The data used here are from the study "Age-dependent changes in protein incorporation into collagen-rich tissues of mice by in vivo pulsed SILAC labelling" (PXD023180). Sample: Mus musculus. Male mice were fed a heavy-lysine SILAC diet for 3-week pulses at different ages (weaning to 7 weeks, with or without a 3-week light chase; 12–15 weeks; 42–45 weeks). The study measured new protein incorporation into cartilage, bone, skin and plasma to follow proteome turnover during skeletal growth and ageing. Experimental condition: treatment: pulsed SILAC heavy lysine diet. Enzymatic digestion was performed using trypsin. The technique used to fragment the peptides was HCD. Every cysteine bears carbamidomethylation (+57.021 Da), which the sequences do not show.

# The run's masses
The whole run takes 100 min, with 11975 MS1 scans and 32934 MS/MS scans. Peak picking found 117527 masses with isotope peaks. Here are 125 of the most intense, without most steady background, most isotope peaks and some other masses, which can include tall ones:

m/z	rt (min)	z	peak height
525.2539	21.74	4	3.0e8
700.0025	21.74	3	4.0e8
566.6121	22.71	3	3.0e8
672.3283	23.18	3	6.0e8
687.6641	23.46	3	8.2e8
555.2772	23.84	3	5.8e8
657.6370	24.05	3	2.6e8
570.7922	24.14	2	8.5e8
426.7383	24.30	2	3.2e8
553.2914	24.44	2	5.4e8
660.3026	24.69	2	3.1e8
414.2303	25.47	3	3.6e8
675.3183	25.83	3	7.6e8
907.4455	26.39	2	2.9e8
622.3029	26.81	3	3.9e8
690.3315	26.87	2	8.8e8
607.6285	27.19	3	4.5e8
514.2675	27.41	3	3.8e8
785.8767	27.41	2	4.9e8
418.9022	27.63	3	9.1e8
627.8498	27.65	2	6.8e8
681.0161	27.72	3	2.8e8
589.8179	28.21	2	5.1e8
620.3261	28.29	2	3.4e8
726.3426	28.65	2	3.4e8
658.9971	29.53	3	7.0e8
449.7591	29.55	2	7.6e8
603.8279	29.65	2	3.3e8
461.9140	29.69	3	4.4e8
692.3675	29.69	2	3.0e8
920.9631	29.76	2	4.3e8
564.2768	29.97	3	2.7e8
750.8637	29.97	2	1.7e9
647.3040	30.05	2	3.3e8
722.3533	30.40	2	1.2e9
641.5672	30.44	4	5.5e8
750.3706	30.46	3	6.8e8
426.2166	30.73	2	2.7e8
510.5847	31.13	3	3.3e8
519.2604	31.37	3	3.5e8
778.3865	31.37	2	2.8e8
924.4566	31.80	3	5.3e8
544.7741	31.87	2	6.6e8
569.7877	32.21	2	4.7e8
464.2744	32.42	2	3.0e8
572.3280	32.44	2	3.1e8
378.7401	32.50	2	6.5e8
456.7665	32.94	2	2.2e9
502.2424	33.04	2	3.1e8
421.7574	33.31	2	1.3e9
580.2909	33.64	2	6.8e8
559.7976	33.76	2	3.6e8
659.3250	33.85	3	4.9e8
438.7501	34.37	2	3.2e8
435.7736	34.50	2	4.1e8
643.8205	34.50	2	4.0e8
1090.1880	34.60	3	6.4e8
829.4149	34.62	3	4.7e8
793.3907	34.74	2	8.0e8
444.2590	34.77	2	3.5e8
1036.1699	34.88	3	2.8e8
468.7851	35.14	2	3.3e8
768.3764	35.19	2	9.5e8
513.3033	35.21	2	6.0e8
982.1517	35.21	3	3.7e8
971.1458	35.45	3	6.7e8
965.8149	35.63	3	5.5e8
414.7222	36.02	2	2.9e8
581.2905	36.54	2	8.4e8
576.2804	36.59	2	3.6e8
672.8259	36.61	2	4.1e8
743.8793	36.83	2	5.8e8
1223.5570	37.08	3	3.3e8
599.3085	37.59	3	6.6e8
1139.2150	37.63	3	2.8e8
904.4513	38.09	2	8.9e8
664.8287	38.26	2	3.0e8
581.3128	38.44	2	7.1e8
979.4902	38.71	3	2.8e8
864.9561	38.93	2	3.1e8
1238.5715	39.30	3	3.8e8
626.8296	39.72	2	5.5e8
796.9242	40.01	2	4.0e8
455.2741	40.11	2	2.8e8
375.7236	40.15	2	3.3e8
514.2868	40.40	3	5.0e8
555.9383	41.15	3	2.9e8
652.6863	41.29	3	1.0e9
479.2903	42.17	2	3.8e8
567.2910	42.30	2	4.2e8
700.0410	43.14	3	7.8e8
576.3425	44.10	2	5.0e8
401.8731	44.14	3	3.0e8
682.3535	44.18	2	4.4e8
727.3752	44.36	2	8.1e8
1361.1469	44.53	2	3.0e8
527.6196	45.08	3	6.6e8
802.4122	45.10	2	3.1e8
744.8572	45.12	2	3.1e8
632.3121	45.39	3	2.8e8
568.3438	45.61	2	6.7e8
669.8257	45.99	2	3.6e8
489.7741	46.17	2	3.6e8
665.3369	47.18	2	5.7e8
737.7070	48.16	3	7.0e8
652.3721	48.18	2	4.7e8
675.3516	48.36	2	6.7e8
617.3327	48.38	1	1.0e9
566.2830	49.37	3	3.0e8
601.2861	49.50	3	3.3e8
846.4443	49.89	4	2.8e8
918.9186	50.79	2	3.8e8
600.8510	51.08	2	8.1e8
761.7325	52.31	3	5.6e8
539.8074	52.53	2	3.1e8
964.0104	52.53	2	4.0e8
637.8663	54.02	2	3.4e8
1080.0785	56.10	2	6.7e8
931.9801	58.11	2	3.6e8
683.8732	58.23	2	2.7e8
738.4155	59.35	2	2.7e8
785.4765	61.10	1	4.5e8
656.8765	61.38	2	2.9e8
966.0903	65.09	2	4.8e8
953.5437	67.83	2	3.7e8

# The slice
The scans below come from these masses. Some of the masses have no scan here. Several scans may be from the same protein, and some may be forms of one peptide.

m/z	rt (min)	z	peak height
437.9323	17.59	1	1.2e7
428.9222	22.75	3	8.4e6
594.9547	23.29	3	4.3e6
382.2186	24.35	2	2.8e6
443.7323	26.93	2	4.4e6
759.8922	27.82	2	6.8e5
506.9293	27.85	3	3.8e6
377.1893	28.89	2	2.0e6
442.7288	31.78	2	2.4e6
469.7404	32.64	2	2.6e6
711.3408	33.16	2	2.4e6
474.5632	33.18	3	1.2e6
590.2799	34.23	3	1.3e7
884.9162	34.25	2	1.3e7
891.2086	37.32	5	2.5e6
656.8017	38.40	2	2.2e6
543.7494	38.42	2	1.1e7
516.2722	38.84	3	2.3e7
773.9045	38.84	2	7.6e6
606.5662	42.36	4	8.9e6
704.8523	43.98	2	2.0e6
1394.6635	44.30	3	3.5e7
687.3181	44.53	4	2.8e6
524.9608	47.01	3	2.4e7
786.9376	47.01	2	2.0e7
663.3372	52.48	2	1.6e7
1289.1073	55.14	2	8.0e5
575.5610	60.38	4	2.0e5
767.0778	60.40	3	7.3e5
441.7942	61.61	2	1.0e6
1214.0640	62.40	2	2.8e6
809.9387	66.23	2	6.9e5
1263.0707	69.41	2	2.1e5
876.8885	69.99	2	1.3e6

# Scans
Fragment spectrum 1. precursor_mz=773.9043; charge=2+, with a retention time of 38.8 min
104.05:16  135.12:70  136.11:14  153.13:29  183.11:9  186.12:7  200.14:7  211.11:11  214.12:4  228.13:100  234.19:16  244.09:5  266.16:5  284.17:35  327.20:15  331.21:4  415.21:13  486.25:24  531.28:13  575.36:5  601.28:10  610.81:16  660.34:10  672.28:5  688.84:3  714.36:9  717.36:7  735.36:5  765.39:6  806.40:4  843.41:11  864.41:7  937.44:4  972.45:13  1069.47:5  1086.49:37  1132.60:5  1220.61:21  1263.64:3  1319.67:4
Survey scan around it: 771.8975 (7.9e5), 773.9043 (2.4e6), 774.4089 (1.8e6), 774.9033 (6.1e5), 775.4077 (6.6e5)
Match: LNVK(+6)NEELDAMMK(+6) - high
From: Myosin regulatory light chain 11 (Myl11, P97457)
Fragment matches:
104.05 → M immonium
135.12 → y1-H2O+
136.11 → y1-NH3+
153.13 → y1+
186.12 → int. NV-CO
200.14 → a2+
211.11 → b2-NH3+
214.12 → int. NV
228.13 → b2+
234.19 → int. VK(+6)
244.09 → int. NE
266.16 → y2-H2O+
284.17 → y2+
327.20 → b3+
415.21 → y3+
486.25 → y4+
531.28 → b9++
575.36 → b5+
601.28 → y5+
610.81 → y10++
660.34 → y11++
688.84 → b12-H2O++
714.36 → y6+
717.36 → y12++
765.39 → prec-NH3++
843.41 → y7+
972.45 → y8+
1069.47 → y9-NH3+
1086.49 → y9+
1132.60 → b10+
1220.61 → y10+
1263.64 → b11+
1319.67 → y11+

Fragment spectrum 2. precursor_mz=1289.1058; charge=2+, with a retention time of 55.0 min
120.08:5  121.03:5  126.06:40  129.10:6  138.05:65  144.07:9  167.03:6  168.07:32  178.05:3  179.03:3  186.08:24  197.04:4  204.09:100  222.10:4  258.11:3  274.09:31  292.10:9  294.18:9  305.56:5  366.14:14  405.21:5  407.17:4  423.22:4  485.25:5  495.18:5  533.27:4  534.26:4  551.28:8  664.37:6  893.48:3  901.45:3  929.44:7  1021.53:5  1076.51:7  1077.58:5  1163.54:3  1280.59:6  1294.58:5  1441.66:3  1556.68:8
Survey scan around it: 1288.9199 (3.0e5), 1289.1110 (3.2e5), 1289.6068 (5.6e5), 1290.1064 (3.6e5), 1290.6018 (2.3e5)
Match: RAGAEGSSNVFSMFDQTQIQEFK - high
From: Myosin regulatory light chain 11 (Myl11, P97457)
Fragment matches:
120.08 → F immonium
129.10 → y1-H2O+
258.11 → int. GAE
294.18 → y2+
405.21 → y3-H2O+
423.22 → y3+
485.25 → b5+
533.27 → y4-H2O+
534.26 → y4-NH3+
551.28 → y4+
664.37 → y5+
893.48 → y7+
901.45 → a10+
929.44 → b10+
1021.53 → y8+
1076.51 → b11+
1163.54 → b12+
1280.59 → prec-NH3++
1294.58 → b13+
1441.66 → b14+
1556.68 → b15+

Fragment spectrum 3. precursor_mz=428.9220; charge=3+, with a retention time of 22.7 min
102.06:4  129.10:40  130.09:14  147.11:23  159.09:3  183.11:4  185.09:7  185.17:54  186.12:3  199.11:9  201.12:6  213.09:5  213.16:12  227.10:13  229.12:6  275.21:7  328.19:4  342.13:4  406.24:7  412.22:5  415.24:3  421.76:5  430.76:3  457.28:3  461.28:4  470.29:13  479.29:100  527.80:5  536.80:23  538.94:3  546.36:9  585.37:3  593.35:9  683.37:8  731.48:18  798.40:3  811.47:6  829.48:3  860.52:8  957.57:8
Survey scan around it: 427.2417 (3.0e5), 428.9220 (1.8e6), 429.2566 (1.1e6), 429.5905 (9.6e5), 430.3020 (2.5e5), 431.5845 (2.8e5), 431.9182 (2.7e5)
Match: VLDPEGKGTIKK - high
From: Myosin regulatory light chain 11 (Myl11, P97457)
Fragment matches:
102.06 → E immonium
129.10 → y1-H2O+
130.09 → y1-NH3+
147.11 → y1+
185.09 → int. DP-CO
185.17 → a2+
186.12 → int. GK
199.11 → int. PE-CO
201.12 → int. LD-CO
213.09 → int. DP
213.16 → b2+
227.10 → int. PE
229.12 → int. LD
275.21 → y2+
328.19 → b3+
342.13 → int. DPE
412.22 → int. PEGK
421.76 → y8-H2O++
430.76 → y8++
470.29 → y9-H2O++
479.29 → y9++
527.80 → y10-H2O++
536.80 → y10++
546.36 → y5+
593.35 → y11++
731.48 → y7+
860.52 → y8+
957.57 → y9+

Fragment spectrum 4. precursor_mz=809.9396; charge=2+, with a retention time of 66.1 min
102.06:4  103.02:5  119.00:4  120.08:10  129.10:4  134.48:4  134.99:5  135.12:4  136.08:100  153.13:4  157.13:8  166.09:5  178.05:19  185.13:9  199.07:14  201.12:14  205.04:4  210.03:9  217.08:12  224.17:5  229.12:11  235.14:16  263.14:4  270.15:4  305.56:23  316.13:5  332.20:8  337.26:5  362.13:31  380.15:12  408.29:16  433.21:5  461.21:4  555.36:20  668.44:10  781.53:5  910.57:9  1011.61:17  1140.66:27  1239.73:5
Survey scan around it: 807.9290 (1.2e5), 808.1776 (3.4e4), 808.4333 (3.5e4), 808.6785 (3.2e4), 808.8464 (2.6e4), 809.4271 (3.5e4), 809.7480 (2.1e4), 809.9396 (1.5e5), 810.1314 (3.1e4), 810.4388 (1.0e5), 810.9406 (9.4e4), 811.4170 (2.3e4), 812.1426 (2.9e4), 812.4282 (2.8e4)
Match: ESYVETELIFALAK(+6) - high
From: Clathrin heavy chain 1 (Cltc, Q68FD5)
Fragment matches:
102.06 → a1+
120.08 → F immonium
135.12 → y1-H2O+
136.08 → Y immonium
153.13 → y1+
157.13 → int. AL-CO
185.13 → int. AL
199.07 → b2-H2O+
201.12 → int. VE-CO
217.08 → b2+
224.17 → y2+
229.12 → int. VE
235.14 → int. YV-CO
263.14 → int. YV
332.20 → int. IFA
337.26 → y3+
362.13 → b3-H2O+
380.15 → b3+
408.29 → y4+
461.21 → b4-H2O+
555.36 → y5+
668.44 → y6+
781.53 → y7+
910.57 → y8+
1011.61 → y9+
1140.66 → y10+
1239.73 → y11+

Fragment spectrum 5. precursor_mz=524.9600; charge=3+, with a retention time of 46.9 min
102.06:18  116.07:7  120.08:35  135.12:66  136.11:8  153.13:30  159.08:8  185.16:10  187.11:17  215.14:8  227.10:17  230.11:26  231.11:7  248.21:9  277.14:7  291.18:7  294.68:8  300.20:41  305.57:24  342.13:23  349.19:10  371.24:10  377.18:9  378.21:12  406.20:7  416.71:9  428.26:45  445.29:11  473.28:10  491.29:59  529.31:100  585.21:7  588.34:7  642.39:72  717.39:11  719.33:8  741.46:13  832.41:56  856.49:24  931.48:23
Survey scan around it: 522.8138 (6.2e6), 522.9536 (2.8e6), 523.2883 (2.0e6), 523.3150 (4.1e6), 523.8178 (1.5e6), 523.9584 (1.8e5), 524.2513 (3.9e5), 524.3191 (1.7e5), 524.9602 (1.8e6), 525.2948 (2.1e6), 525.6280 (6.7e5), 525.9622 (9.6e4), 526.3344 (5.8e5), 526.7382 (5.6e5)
Match: LK(+6)GADPEDVITGAFK(+6) - high
From: Myosin regulatory light chain 11 (Myl11, P97457)
Fragment matches:
102.06 → E immonium
120.08 → F immonium
135.12 → y1-H2O+
136.11 → y1-NH3+
153.13 → y1+
159.08 → int. TG
215.14 → int. IT
227.10 → int. PE
230.11 → int. TGA
248.21 → b2+
294.68 → b6++
300.20 → y2+
342.13 → int. DPE
371.24 → y3+
377.18 → int. TGAF
378.21 → int. K(+6)GAD
416.71 → b8++
428.26 → y4+
473.28 → b5-H2O+
491.29 → b5+
529.31 → y5+
588.34 → b6+
642.39 → y6+
717.39 → b7+
741.46 → y7+
832.41 → b8+
856.49 → y8+
931.48 → b9+

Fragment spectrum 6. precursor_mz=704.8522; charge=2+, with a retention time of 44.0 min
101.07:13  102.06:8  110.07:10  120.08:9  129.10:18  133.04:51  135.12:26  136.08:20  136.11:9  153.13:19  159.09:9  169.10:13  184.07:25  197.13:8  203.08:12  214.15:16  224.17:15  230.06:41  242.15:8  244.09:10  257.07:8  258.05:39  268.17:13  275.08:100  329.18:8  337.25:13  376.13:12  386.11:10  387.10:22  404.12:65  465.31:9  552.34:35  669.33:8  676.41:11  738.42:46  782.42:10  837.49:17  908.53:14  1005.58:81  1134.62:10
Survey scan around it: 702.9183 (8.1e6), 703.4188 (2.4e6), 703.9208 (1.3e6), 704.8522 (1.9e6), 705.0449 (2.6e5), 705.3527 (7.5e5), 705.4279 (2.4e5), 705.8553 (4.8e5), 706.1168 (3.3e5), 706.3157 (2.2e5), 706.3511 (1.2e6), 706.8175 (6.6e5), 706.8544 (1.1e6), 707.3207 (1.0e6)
Match: CNEPAVWSQLAK(+6) - high
From: Clathrin heavy chain 1 (Cltc, Q68FD5)
Fragment matches:
101.07 → Q immonium
102.06 → E immonium
133.04 → a1+
135.12 → y1-H2O+
136.11 → y1-NH3+
153.13 → y1+
159.09 → W immonium
169.10 → int. PA
214.15 → int. QL-CO
224.17 → y2+
242.15 → int. QL
244.09 → int. NE
257.07 → b2-H2O+
258.05 → b2-NH3+
268.17 → int. PAV
275.08 → b2+
329.18 → int. SQL
337.25 → y3+
376.13 → a3+
386.11 → b3-H2O+
387.10 → b3-NH3+
404.12 → b3+
465.31 → y4+
552.34 → y5+
669.33 → int. PAVWSQ
738.42 → y6+
837.49 → y7+
908.53 → y8+
1005.58 → y9+
1134.62 → y10+

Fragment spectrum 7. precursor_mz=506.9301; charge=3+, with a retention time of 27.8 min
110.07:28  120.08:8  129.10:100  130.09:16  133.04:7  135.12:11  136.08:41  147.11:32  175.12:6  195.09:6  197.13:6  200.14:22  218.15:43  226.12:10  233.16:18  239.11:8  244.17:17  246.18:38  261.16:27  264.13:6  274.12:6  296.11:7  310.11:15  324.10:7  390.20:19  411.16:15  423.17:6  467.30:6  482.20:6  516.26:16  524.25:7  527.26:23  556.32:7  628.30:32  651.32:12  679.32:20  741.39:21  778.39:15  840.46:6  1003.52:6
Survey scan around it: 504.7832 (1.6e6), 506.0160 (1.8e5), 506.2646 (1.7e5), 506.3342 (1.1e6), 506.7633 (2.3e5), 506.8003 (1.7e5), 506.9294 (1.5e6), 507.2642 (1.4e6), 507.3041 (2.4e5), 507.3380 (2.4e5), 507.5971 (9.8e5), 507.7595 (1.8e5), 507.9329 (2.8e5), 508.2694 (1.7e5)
Match: KNICYVITHGDAK - high
From: Myosin regulatory light chain 11 (Myl11, P97457)
Fragment matches:
110.07 → H immonium
129.10 → y1-H2O+
130.09 → y1-NH3+
133.04 → C(cam) immonium
136.08 → Y immonium
147.11 → y1+
195.09 → int. HG
200.14 → y2-H2O+
218.15 → y2+
226.12 → b2-NH3+
239.11 → int. TH
264.13 → y5++
274.12 → int. IC
296.11 → int. CY-CO
310.11 → int. HGD
324.10 → int. CY
390.20 → y4+
411.16 → int. THGD
423.17 → int. CYV
516.26 → b4+
527.26 → y5+
628.30 → y6+
651.32 → b11++
679.32 → b5+
741.39 → y7+
778.39 → b6+
840.46 → y8+
1003.52 → y9+

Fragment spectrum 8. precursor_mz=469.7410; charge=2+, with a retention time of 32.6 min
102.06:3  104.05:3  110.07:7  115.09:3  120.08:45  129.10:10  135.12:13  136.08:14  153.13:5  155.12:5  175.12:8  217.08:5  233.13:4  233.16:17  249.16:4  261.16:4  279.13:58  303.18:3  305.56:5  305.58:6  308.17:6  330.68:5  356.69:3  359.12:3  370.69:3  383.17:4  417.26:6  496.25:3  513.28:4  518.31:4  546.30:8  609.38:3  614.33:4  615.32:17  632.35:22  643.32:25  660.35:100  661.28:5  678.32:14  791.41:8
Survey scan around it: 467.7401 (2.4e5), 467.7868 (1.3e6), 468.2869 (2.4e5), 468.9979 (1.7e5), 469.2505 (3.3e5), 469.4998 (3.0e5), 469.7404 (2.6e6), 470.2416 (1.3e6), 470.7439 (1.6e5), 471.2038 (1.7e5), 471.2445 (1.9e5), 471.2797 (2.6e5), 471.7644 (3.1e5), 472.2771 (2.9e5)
Match: FLRENPY - fairly high
From: Clathrin heavy chain 1 (Cltc, Q68FD5)
Fragment matches:
102.06 → E immonium
120.08 → F immonium
136.08 → Y immonium
233.16 → a2+
261.16 → b2+
279.13 → y2+
330.68 → b5++
370.69 → b6-NH3++
417.26 → b3+
513.28 → int. LREN
518.31 → a4+
546.30 → b4+
632.35 → a5+
643.32 → b5-NH3+
660.35 → b5+
678.32 → y5+
791.41 → y6+

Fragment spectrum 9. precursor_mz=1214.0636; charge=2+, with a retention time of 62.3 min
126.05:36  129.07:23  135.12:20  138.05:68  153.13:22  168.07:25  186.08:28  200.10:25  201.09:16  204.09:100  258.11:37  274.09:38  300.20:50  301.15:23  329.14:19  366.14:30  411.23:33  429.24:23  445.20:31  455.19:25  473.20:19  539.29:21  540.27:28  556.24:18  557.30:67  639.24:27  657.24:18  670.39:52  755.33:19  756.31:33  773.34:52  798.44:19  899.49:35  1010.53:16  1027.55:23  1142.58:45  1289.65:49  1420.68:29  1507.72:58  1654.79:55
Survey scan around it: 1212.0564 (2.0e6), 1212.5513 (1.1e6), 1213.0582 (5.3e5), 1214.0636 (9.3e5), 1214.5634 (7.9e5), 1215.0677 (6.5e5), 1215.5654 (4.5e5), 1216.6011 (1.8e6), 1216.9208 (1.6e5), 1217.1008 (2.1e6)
Match: AGAEGSSNVFSMFDQTQIQEFK(+6) - high
From: Myosin regulatory light chain 11 (Myl11, P97457)
Fragment matches:
129.07 → b2+
135.12 → y1-H2O+
153.13 → y1+
200.10 → b3+
201.09 → int. AE
258.11 → int. QE
300.20 → y2+
301.15 → a4+
329.14 → b4+
411.23 → y3-H2O+
429.24 → y3+
445.20 → a6+
455.19 → b6-H2O+
473.20 → b6+
539.29 → y4-H2O+
540.27 → y4-NH3+
557.30 → y4+
657.24 → b8-NH3+
670.39 → y5+
755.33 → b9-H2O+
756.31 → b9-NH3+
773.34 → b9+
798.44 → y6+
899.49 → y7+
1027.55 → y8+
1142.58 → y9+
1289.65 → y10+
1420.68 → y11+
1507.72 → y12+
1654.79 → y13+

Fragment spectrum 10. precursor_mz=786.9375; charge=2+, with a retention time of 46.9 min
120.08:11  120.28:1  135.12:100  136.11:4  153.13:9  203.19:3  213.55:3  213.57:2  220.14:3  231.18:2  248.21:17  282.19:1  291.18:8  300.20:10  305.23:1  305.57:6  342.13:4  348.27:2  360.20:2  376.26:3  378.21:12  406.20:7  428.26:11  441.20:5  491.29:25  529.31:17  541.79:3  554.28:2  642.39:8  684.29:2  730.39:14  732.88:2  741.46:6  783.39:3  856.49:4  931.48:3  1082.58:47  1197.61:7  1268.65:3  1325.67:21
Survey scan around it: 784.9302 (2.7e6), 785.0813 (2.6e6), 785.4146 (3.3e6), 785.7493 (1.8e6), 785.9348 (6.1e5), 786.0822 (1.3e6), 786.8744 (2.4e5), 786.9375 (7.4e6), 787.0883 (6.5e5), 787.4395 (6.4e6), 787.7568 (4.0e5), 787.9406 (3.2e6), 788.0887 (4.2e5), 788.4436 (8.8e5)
Same neutral mass as scan 5, at another charge and at about the same time. The peaks in common include scan 5's b9+, y1+, y2+, y4+, y5+, y6+, y7+ and y8+.
Match: LK(+6)GADPEDVITGAFK(+6) - high
From: Myosin regulatory light chain 11 (Myl11, P97457)
Fragment matches:
120.08 → F immonium
135.12 → y1-H2O+
136.11 → y1-NH3+
153.13 → y1+
231.18 → b2-NH3+
248.21 → b2+
282.19 → y2-H2O+
300.20 → y2+
305.23 → b3+
342.13 → int. DPE
348.27 → a4+
376.26 → b4+
378.21 → int. K(+6)GAD
428.26 → y4+
441.20 → int. PEDV
491.29 → b5+
529.31 → y5+
541.79 → y10++
554.28 → int. PEDVI
642.39 → y6+
730.39 → y14++
741.46 → y7+
856.49 → y8+
931.48 → b9+
1082.58 → y10+
1197.61 → y11+
1268.65 → y12+
1325.67 → y13+

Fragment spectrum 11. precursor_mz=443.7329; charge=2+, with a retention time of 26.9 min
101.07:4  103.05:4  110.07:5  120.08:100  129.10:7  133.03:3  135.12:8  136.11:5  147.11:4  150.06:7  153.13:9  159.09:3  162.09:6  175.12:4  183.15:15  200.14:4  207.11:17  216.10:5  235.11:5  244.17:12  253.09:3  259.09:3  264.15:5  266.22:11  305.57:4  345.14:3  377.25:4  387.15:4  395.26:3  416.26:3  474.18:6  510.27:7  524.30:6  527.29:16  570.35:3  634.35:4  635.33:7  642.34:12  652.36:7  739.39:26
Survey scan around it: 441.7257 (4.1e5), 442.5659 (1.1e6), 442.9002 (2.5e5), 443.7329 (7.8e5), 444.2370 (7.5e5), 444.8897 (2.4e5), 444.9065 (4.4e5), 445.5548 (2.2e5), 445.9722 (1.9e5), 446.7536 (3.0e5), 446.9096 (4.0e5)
Match: FSQEEIK(+6) - high
From: Myosin regulatory light chain 11 (Myl11, P97457) (or a close relative)
Fragment matches:
101.07 → Q immonium
120.08 → F immonium
135.12 → y1-H2O+
136.11 → y1-NH3+
153.13 → y1+
207.11 → a2+
216.10 → int. SQ
235.11 → b2+
259.09 → int. EE
266.22 → y2+
345.14 → int. SQE
377.25 → y3-H2O+
387.15 → int. QEE
395.26 → y3+
474.18 → int. SQEE
524.30 → y4+
634.35 → y5-H2O+
635.33 → y5-NH3+
652.36 → y5+
739.39 → y6+

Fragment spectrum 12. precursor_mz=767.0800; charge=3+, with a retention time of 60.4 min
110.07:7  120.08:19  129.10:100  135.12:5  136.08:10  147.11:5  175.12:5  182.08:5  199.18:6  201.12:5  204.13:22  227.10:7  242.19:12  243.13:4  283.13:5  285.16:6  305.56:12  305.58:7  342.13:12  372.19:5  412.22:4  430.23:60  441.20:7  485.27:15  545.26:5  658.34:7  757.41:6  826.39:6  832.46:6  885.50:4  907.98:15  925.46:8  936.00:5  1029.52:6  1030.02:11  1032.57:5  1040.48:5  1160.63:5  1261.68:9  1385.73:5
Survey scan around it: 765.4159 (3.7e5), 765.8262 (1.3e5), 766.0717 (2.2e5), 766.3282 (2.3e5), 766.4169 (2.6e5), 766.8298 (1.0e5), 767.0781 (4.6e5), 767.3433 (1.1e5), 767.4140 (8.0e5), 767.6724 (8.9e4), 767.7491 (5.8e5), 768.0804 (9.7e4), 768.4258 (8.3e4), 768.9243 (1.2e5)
Match: LKGADPEDVITGAFKVLDPEGK - high
From: Myosin regulatory light chain 11 (Myl11, P97457)
Fragment matches:
120.08 → F immonium
129.10 → y1-H2O+
147.11 → y1+
204.13 → y2+
227.10 → int. PE
242.19 → b2+
342.13 → int. DPE
372.19 → int. KGAD
412.22 → y4-H2O+
430.23 → y4+
441.20 → int. PEDV
485.27 → b5+
545.26 → y5+
658.34 → y6+
757.41 → y7+
826.39 → b8+
885.50 → y8+
907.98 → y17++
925.46 → b9+
1029.52 → y20++
1030.02 → y20++ isotope
1032.57 → y9+
1160.63 → y11+
1261.68 → y12+

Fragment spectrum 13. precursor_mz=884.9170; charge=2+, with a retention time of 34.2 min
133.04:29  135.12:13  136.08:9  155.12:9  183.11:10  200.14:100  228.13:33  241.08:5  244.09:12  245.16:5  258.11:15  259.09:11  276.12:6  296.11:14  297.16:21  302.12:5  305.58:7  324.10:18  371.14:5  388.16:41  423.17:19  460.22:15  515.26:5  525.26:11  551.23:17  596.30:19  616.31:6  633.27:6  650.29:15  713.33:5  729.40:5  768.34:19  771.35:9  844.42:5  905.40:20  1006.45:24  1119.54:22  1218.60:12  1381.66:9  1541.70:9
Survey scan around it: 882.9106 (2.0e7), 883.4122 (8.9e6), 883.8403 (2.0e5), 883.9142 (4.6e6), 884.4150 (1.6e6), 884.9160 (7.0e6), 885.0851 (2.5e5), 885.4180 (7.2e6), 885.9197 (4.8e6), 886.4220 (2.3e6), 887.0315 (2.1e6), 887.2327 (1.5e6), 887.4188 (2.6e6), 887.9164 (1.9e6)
Match: NICYVITHGDAK(+6)DQE - high
From: Myosin regulatory light chain 11 (Myl11, P97457)
Fragment matches:
133.04 → C(cam) immonium
136.08 → Y immonium
200.14 → a2+
228.13 → b2+
244.09 → int. DQ
258.11 → y2-H2O+
259.09 → y2-NH3+
276.12 → y2+
296.11 → int. CY-CO
324.10 → int. CY
371.14 → b3-NH3+
388.16 → b3+
423.17 → int. CYV
525.26 → y4+
551.23 → b4+
596.30 → y5+
633.27 → b5-NH3+
650.29 → b5+
768.34 → y7+
771.35 → y13++
905.40 → y8+
1006.45 → y9+
1119.54 → y10+
1218.60 → y11+
1381.66 → y12+
1541.70 → y13+

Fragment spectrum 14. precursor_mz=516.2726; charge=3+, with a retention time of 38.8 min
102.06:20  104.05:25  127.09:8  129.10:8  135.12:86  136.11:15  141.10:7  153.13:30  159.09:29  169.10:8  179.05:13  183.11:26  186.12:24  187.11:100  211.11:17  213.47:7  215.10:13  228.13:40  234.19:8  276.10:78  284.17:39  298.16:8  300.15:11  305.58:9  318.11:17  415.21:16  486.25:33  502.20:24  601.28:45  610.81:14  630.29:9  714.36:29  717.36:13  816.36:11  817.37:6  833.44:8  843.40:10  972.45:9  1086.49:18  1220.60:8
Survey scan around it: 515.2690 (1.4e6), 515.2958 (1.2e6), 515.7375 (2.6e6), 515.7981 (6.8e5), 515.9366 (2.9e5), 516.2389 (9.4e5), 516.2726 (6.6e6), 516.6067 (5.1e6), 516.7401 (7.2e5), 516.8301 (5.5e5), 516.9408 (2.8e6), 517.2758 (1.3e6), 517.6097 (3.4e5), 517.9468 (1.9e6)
Same neutral mass as scan 1, in a different charge state and at about the same time. Shared peaks include that scan's y5+, y6+, y7+, y8+, y9+, y10+, y10++ and y12++.
Match: LNVK(+6)NEELDAMMK(+6) - high
From: Myosin regulatory light chain 11 (Myl11, P97457)
Fragment matches:
102.06 → E immonium
104.05 → M immonium
135.12 → y1-H2O+
136.11 → y1-NH3+
153.13 → y1+
211.11 → b2-NH3+
228.13 → b2+
234.19 → int. VK(+6)
284.17 → y2+
300.15 → int. LDA
318.11 → int. DAM
415.21 → y3+
486.25 → y4+
601.28 → y5+
610.81 → y10++
714.36 → y6+
717.36 → y12++
833.44 → b7+
843.40 → y7+
972.45 → y8+
1086.49 → y9+
1220.60 → y10+

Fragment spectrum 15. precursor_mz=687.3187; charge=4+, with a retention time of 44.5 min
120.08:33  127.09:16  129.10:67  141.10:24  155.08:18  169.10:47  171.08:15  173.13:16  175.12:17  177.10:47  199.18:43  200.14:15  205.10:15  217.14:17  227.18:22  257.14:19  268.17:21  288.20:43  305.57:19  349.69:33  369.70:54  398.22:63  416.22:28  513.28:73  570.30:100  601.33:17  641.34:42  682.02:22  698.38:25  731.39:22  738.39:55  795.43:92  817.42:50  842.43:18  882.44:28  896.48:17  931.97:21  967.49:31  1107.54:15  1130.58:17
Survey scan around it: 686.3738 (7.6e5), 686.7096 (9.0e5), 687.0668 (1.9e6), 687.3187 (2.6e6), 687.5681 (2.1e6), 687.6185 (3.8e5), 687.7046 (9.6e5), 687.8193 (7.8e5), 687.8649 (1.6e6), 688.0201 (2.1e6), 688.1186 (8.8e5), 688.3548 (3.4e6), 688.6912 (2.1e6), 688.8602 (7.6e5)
Match: no reliable match

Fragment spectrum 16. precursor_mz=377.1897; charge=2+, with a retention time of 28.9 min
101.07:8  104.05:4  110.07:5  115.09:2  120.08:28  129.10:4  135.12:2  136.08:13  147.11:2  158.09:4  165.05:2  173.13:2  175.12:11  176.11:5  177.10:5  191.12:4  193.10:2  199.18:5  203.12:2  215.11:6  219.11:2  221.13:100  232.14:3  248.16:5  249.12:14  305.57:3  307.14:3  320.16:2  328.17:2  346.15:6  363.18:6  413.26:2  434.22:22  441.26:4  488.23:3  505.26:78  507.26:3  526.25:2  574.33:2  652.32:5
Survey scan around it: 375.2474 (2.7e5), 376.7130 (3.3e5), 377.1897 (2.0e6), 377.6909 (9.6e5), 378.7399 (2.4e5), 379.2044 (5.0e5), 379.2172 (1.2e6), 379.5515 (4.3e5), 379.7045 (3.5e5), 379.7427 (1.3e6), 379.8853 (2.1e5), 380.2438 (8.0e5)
Match: TFAAMGR - high
From: Myosin regulatory light chain 11 (Myl11, P97457)
Fragment matches:
104.05 → M immonium
120.08 → F immonium
158.09 → y1-NH3+
175.12 → y1+
191.12 → int. FA-CO
215.11 → y2-NH3+
219.11 → int. FA
221.13 → a2+
232.14 → y2+
249.12 → b2+
320.16 → b3+
346.15 → y3-NH3+
363.18 → y3+
434.22 → y4+
488.23 → y5-NH3+
505.26 → y5+
652.32 → y6+

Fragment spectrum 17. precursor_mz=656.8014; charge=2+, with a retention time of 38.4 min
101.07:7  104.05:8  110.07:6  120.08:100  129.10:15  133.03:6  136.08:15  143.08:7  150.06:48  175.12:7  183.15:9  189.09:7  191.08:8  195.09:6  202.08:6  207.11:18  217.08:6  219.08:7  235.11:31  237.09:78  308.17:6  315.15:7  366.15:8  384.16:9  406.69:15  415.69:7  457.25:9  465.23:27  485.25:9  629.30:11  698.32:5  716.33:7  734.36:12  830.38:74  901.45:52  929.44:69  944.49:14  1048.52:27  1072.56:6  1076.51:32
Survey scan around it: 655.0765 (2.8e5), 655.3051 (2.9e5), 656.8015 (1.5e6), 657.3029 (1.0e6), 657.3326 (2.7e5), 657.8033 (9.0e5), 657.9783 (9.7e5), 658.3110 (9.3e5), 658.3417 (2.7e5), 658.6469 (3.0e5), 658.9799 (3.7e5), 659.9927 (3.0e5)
Against scan 2, the neutral mass is about 1264.61 Da lighter. The peaks in common include scan 2's b5+, b10+ and b11+.
Match: RAGAEGSSNVFSM - high
From: Myosin regulatory light chain 11 (Myl11, P97457)
Fragment matches:
104.05 → M immonium
120.08 → F immonium
150.06 → y1+
202.08 → int. SN
207.11 → int. FS-CO
219.08 → y2-H2O+
235.11 → int. FS
237.09 → y2+
315.15 → b7++
366.15 → y3-H2O+
384.16 → y3+
406.69 → b9-H2O++
415.69 → b9++
457.25 → a5+
465.23 → b10++
485.25 → b5+
629.30 → b7+
698.32 → b8-H2O+
716.33 → b8+
830.38 → b9+
901.45 → a10+
929.44 → b10+
1048.52 → a11+
1076.51 → b11+

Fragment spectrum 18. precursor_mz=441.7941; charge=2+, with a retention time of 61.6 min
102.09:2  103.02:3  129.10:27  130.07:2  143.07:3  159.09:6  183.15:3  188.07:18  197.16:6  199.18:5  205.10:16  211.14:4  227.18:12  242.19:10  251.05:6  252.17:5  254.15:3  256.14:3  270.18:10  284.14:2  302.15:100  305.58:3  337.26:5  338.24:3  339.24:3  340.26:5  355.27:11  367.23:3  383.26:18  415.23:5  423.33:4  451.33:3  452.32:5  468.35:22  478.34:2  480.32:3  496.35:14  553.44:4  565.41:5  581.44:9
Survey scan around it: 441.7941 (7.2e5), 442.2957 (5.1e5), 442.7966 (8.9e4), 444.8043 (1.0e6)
Match: LKLLLPW - high
From: Clathrin heavy chain 1 (Cltc, Q68FD5) (or a close relative)
Fragment matches:
159.09 → W immonium
183.15 → int. LP-CO
199.18 → int. LL-CO
205.10 → y1+
211.14 → int. LP
227.18 → int. LL
242.19 → b2+
284.14 → y2-H2O+
302.15 → y2+
337.26 → b3-H2O+
338.24 → b3-NH3+
340.26 → int. LLL
355.27 → b3+
415.23 → y3+
451.33 → b4-NH3+
468.35 → b4+
553.44 → a5+
581.44 → b5+

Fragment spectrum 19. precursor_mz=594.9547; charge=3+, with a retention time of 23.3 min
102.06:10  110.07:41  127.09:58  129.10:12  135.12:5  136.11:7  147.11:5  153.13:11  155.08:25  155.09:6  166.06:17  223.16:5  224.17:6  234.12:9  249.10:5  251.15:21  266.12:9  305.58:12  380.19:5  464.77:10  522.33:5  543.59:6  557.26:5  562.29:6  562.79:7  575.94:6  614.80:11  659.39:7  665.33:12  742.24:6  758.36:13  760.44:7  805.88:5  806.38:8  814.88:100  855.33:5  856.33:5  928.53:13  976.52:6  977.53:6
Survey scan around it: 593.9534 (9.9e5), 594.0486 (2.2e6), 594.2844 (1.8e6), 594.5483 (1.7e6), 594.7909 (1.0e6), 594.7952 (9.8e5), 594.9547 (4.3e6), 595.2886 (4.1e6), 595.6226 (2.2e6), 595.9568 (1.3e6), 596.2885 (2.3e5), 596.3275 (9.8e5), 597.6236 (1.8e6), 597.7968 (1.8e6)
Match: IHEGCEEPATHNALAK(+6) - high
From: Clathrin heavy chain 1 (Cltc, Q68FD5)
Fragment matches:
102.06 → E immonium
110.07 → H immonium
135.12 → y1-H2O+
136.11 → y1-NH3+
153.13 → y1+
223.16 → a2+
224.17 → y2+
251.15 → b2+
380.19 → b3+
464.77 → y9++
522.33 → y5+
557.26 → y15+++
659.39 → y6+
760.44 → y7+
855.33 → b7+
856.33 → b7+ isotope
928.53 → y9+

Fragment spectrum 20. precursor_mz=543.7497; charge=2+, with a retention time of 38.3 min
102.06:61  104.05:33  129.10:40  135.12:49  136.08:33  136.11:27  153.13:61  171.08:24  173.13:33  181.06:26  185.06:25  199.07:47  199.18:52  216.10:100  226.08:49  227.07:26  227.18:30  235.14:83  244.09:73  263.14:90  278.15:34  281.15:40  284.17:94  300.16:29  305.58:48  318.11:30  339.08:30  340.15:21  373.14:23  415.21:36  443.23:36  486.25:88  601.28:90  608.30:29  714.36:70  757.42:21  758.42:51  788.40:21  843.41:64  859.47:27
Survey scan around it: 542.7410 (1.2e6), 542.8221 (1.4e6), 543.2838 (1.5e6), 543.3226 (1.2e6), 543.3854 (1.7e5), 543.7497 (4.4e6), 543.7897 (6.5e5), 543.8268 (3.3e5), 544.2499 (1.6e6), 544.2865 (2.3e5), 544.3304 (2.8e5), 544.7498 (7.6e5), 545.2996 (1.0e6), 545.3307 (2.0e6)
Relative to scan 1, this peptide measures about 460.31 Da lighter. The peaks in common include scan 1's y1+, y2+, y3+, y4+, y5+, y6+ and y7+.
Match: NEELDAMMK(+6) - high
From: Myosin regulatory light chain 11 (Myl11, P97457)
Fragment matches:
102.06 → E immonium
104.05 → M immonium
135.12 → y1-H2O+
136.11 → y1-NH3+
153.13 → y1+
216.10 → a2+
226.08 → b2-H2O+
227.07 → b2-NH3+
244.09 → b2+
284.17 → y2+
300.16 → int. LDA
318.11 → int. DAM
373.14 → b3+
415.21 → y3+
486.25 → y4+
601.28 → y5+
714.36 → y6+
843.41 → y7+

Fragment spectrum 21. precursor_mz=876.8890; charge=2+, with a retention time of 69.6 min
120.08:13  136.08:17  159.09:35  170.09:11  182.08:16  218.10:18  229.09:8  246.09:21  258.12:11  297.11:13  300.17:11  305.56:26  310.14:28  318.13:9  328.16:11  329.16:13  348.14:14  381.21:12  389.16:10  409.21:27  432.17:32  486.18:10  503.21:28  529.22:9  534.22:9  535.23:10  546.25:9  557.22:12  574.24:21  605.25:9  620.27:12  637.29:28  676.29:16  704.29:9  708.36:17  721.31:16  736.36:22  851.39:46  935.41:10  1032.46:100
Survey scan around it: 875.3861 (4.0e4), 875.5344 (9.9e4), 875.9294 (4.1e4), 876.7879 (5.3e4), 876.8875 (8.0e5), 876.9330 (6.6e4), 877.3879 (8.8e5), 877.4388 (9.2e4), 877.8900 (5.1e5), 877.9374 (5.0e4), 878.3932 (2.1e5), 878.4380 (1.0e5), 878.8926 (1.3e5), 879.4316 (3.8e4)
Match: NMWAAFPPDVGGNVDY - high
From: Myosin regulatory light chain 11 (Myl11, P97457)
Fragment matches:
120.08 → F immonium
136.08 → Y immonium
159.09 → W immonium
182.08 → y1+
218.10 → a2+
229.09 → int. GGN
246.09 → b2+
258.12 → int. WA
297.11 → y2+
310.14 → int. PPD
318.13 → int. MW
328.16 → int. VGGN
329.16 → int. WAA
389.16 → int. MWA
409.21 → int. PPDV
432.17 → b3+
486.18 → b4-NH3+
503.21 → b4+
546.25 → a5+
557.22 → b5-NH3+
574.24 → b5+
704.29 → b6-NH3+
721.31 → b6+
935.41 → y9+
1032.46 → y10+

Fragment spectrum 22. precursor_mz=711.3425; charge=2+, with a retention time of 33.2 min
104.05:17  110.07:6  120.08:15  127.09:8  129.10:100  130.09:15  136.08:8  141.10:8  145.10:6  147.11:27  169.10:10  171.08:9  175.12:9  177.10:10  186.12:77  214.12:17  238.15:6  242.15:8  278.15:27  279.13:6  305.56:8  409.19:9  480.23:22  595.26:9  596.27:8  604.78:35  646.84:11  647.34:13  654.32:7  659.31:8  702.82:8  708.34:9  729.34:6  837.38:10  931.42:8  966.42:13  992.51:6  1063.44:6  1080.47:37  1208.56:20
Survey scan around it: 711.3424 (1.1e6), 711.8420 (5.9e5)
Match: NVKNEELDAMMK - high
From: Myosin regulatory light chain 11 (Myl11, P97457)
Fragment matches:
104.05 → M immonium
129.10 → y1-H2O+
130.09 → y1-NH3+
147.11 → y1+
186.12 → a2+
214.12 → b2+
278.15 → y2+
409.19 → y3+
480.23 → y4+
595.26 → y5+
596.27 → y10-NH3++
604.78 → y10++
654.32 → y11++
702.82 → prec-NH3++
708.34 → y6+
837.38 → y7+
966.42 → y8+
1063.44 → y9-NH3+
1080.47 → y9+
1208.56 → y10+

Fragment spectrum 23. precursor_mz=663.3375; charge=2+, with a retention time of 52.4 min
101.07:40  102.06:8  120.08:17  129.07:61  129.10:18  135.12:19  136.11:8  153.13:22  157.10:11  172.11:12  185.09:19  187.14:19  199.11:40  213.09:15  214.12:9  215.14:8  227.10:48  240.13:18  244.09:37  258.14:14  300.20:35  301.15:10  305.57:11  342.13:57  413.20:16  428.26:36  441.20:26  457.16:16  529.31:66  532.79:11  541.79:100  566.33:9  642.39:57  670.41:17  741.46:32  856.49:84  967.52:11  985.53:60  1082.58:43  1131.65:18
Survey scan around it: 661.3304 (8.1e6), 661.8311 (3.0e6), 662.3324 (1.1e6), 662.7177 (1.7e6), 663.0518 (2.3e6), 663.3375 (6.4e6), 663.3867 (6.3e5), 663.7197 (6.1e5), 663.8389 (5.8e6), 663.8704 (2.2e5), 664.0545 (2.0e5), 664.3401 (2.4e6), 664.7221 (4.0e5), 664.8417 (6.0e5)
Against scan 5, this peptide measures about 247.20 Da lighter. Shared peaks include scan 5's y1+, y2+, y4+, y5+, y6+, y7+ and y8+. Shifted by that mass: scan 5's b5+ to 244.09 (b3+ here).
Match: GADPEDVITGAFK(+6) - high
From: Myosin regulatory light chain 11 (Myl11, P97457)
Fragment matches:
101.07 → a2+
102.06 → E immonium
120.08 → F immonium
129.07 → b2+
135.12 → y1-H2O+
136.11 → y1-NH3+
153.13 → y1+
185.09 → int. DP-CO
187.14 → int. IT-CO
199.11 → int. PE-CO
213.09 → int. DP
215.14 → int. IT
227.10 → int. PE
244.09 → b3+
300.20 → y2+
342.13 → int. DPE
428.26 → y4+
441.20 → int. PEDV
457.16 → int. DPED
529.31 → y5+
532.79 → y10-H2O++
541.79 → y10++
642.39 → y6+
741.46 → y7+
856.49 → y8+
967.52 → y9-H2O+
985.53 → y9+
1082.58 → y10+

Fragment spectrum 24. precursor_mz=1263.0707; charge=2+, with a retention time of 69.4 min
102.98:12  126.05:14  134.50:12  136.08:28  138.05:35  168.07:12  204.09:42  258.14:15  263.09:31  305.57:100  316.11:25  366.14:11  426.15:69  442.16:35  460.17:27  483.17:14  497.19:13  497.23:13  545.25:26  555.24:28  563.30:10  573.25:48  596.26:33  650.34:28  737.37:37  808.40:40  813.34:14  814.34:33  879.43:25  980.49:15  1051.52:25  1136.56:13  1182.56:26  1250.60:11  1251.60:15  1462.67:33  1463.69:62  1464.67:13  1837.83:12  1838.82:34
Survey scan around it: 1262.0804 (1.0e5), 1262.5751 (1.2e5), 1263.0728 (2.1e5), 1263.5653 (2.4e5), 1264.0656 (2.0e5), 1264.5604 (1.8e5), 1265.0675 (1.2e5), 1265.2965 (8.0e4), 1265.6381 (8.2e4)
Match: unidentified

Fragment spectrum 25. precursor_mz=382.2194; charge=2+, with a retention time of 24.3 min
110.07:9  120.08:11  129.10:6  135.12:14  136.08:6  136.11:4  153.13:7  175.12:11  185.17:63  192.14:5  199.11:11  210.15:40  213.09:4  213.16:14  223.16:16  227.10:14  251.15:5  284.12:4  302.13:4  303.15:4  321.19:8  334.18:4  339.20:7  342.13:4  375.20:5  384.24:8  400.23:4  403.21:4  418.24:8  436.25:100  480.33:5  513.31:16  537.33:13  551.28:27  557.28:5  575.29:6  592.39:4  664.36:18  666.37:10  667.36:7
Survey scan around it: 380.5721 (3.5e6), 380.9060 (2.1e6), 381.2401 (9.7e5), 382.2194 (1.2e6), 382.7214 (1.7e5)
Against scan 3, the neutral mass is about 521.32 Da lighter. Recurring here: scan 3's b2+. Shifted by that mass: scan 3's y7+ to 210.15 (y2+ here), y8+ to 339.20 (y3+ here), y9+ to 436.25 (y4+ here).
Match: VLDPEGK(+6) - high
From: Myosin regulatory light chain 11 (Myl11, P97457) (or a close relative)
Fragment matches:
135.12 → y1-H2O+
136.11 → y1-NH3+
153.13 → y1+
185.17 → a2+
192.14 → y2-H2O+
199.11 → int. PE-CO
210.15 → y2+
213.09 → int. DP
213.16 → b2+
227.10 → int. PE
284.12 → int. PEG
321.19 → y3-H2O+
339.20 → y3+
342.13 → int. DPE
418.24 → y4-H2O+
436.25 → y4+
551.28 → y5+
664.36 → y6+

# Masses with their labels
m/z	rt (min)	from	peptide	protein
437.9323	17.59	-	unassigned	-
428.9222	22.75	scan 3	VLDPEGKGTIKK	Myl11
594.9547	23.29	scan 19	IHEGCEEPATHNALAK(+6)	Cltc
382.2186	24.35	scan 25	VLDPEGK(+6)	Myl11 (or a close relative)
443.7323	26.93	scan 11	FSQEEIK(+6)	Myl11 (or a close relative)
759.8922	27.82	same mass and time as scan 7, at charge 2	KNICYVITHGDAK	Myl11
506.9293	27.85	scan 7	KNICYVITHGDAK	Myl11
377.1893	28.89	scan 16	TFAAMGR	Myl11
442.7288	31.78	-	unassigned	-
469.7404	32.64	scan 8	FLRENPY	Cltc
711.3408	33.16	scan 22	NVKNEELDAMMK	Myl11
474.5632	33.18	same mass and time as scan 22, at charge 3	NVKNEELDAMMK	Myl11
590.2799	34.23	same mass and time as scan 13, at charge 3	NICYVITHGDAK(+6)DQE	Myl11
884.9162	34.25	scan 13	NICYVITHGDAK(+6)DQE	Myl11
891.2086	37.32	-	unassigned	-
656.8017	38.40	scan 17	RAGAEGSSNVFSM	Myl11
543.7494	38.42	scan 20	NEELDAMMK(+6)	Myl11
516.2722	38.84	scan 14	LNVK(+6)NEELDAMMK(+6)	Myl11
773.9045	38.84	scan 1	LNVK(+6)NEELDAMMK(+6)	Myl11
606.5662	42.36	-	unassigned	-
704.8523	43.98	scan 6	CNEPAVWSQLAK(+6)	Cltc
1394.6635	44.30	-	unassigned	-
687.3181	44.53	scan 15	unassigned	-
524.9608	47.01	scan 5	LK(+6)GADPEDVITGAFK(+6)	Myl11
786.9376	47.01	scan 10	LK(+6)GADPEDVITGAFK(+6)	Myl11
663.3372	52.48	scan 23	GADPEDVITGAFK(+6)	Myl11
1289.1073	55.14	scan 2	RAGAEGSSNVFSMFDQTQIQEFK	Myl11
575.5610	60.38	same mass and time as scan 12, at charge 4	LKGADPEDVITGAFKVLDPEGK	Myl11
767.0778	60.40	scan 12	LKGADPEDVITGAFKVLDPEGK	Myl11
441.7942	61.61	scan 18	LKLLLPW	Cltc (or a close relative)
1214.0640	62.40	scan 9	AGAEGSSNVFSMFDQTQIQEFK(+6)	Myl11
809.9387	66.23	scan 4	ESYVETELIFALAK(+6)	Cltc
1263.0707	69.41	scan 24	unassigned	-
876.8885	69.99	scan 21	NMWAAFPPDVGGNVDY	Myl11

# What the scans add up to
- Scans 1, 2, 3, 5, 7, 9, 10, 11, 12, 13, 14, 16, 17, 20, 21, 22, 23 and 25: 16 peptides of Myosin regulatory light chain 11 (Myl11, P97457). These scans cover residues 9-31, 53-72, 91-117 and 131-169 of its 169 residues. 2 of the peptides could also come from a close relative.
- Scans 4, 6, 8, 18 and 19: 5 peptides of Clathrin heavy chain 1 (Cltc, Q68FD5). These scans cover residues 855-861, 866-881, 893-899, 1102-1113 and 1166-1179 of its 1675 residues. 1 of the peptides could also come from a close relative.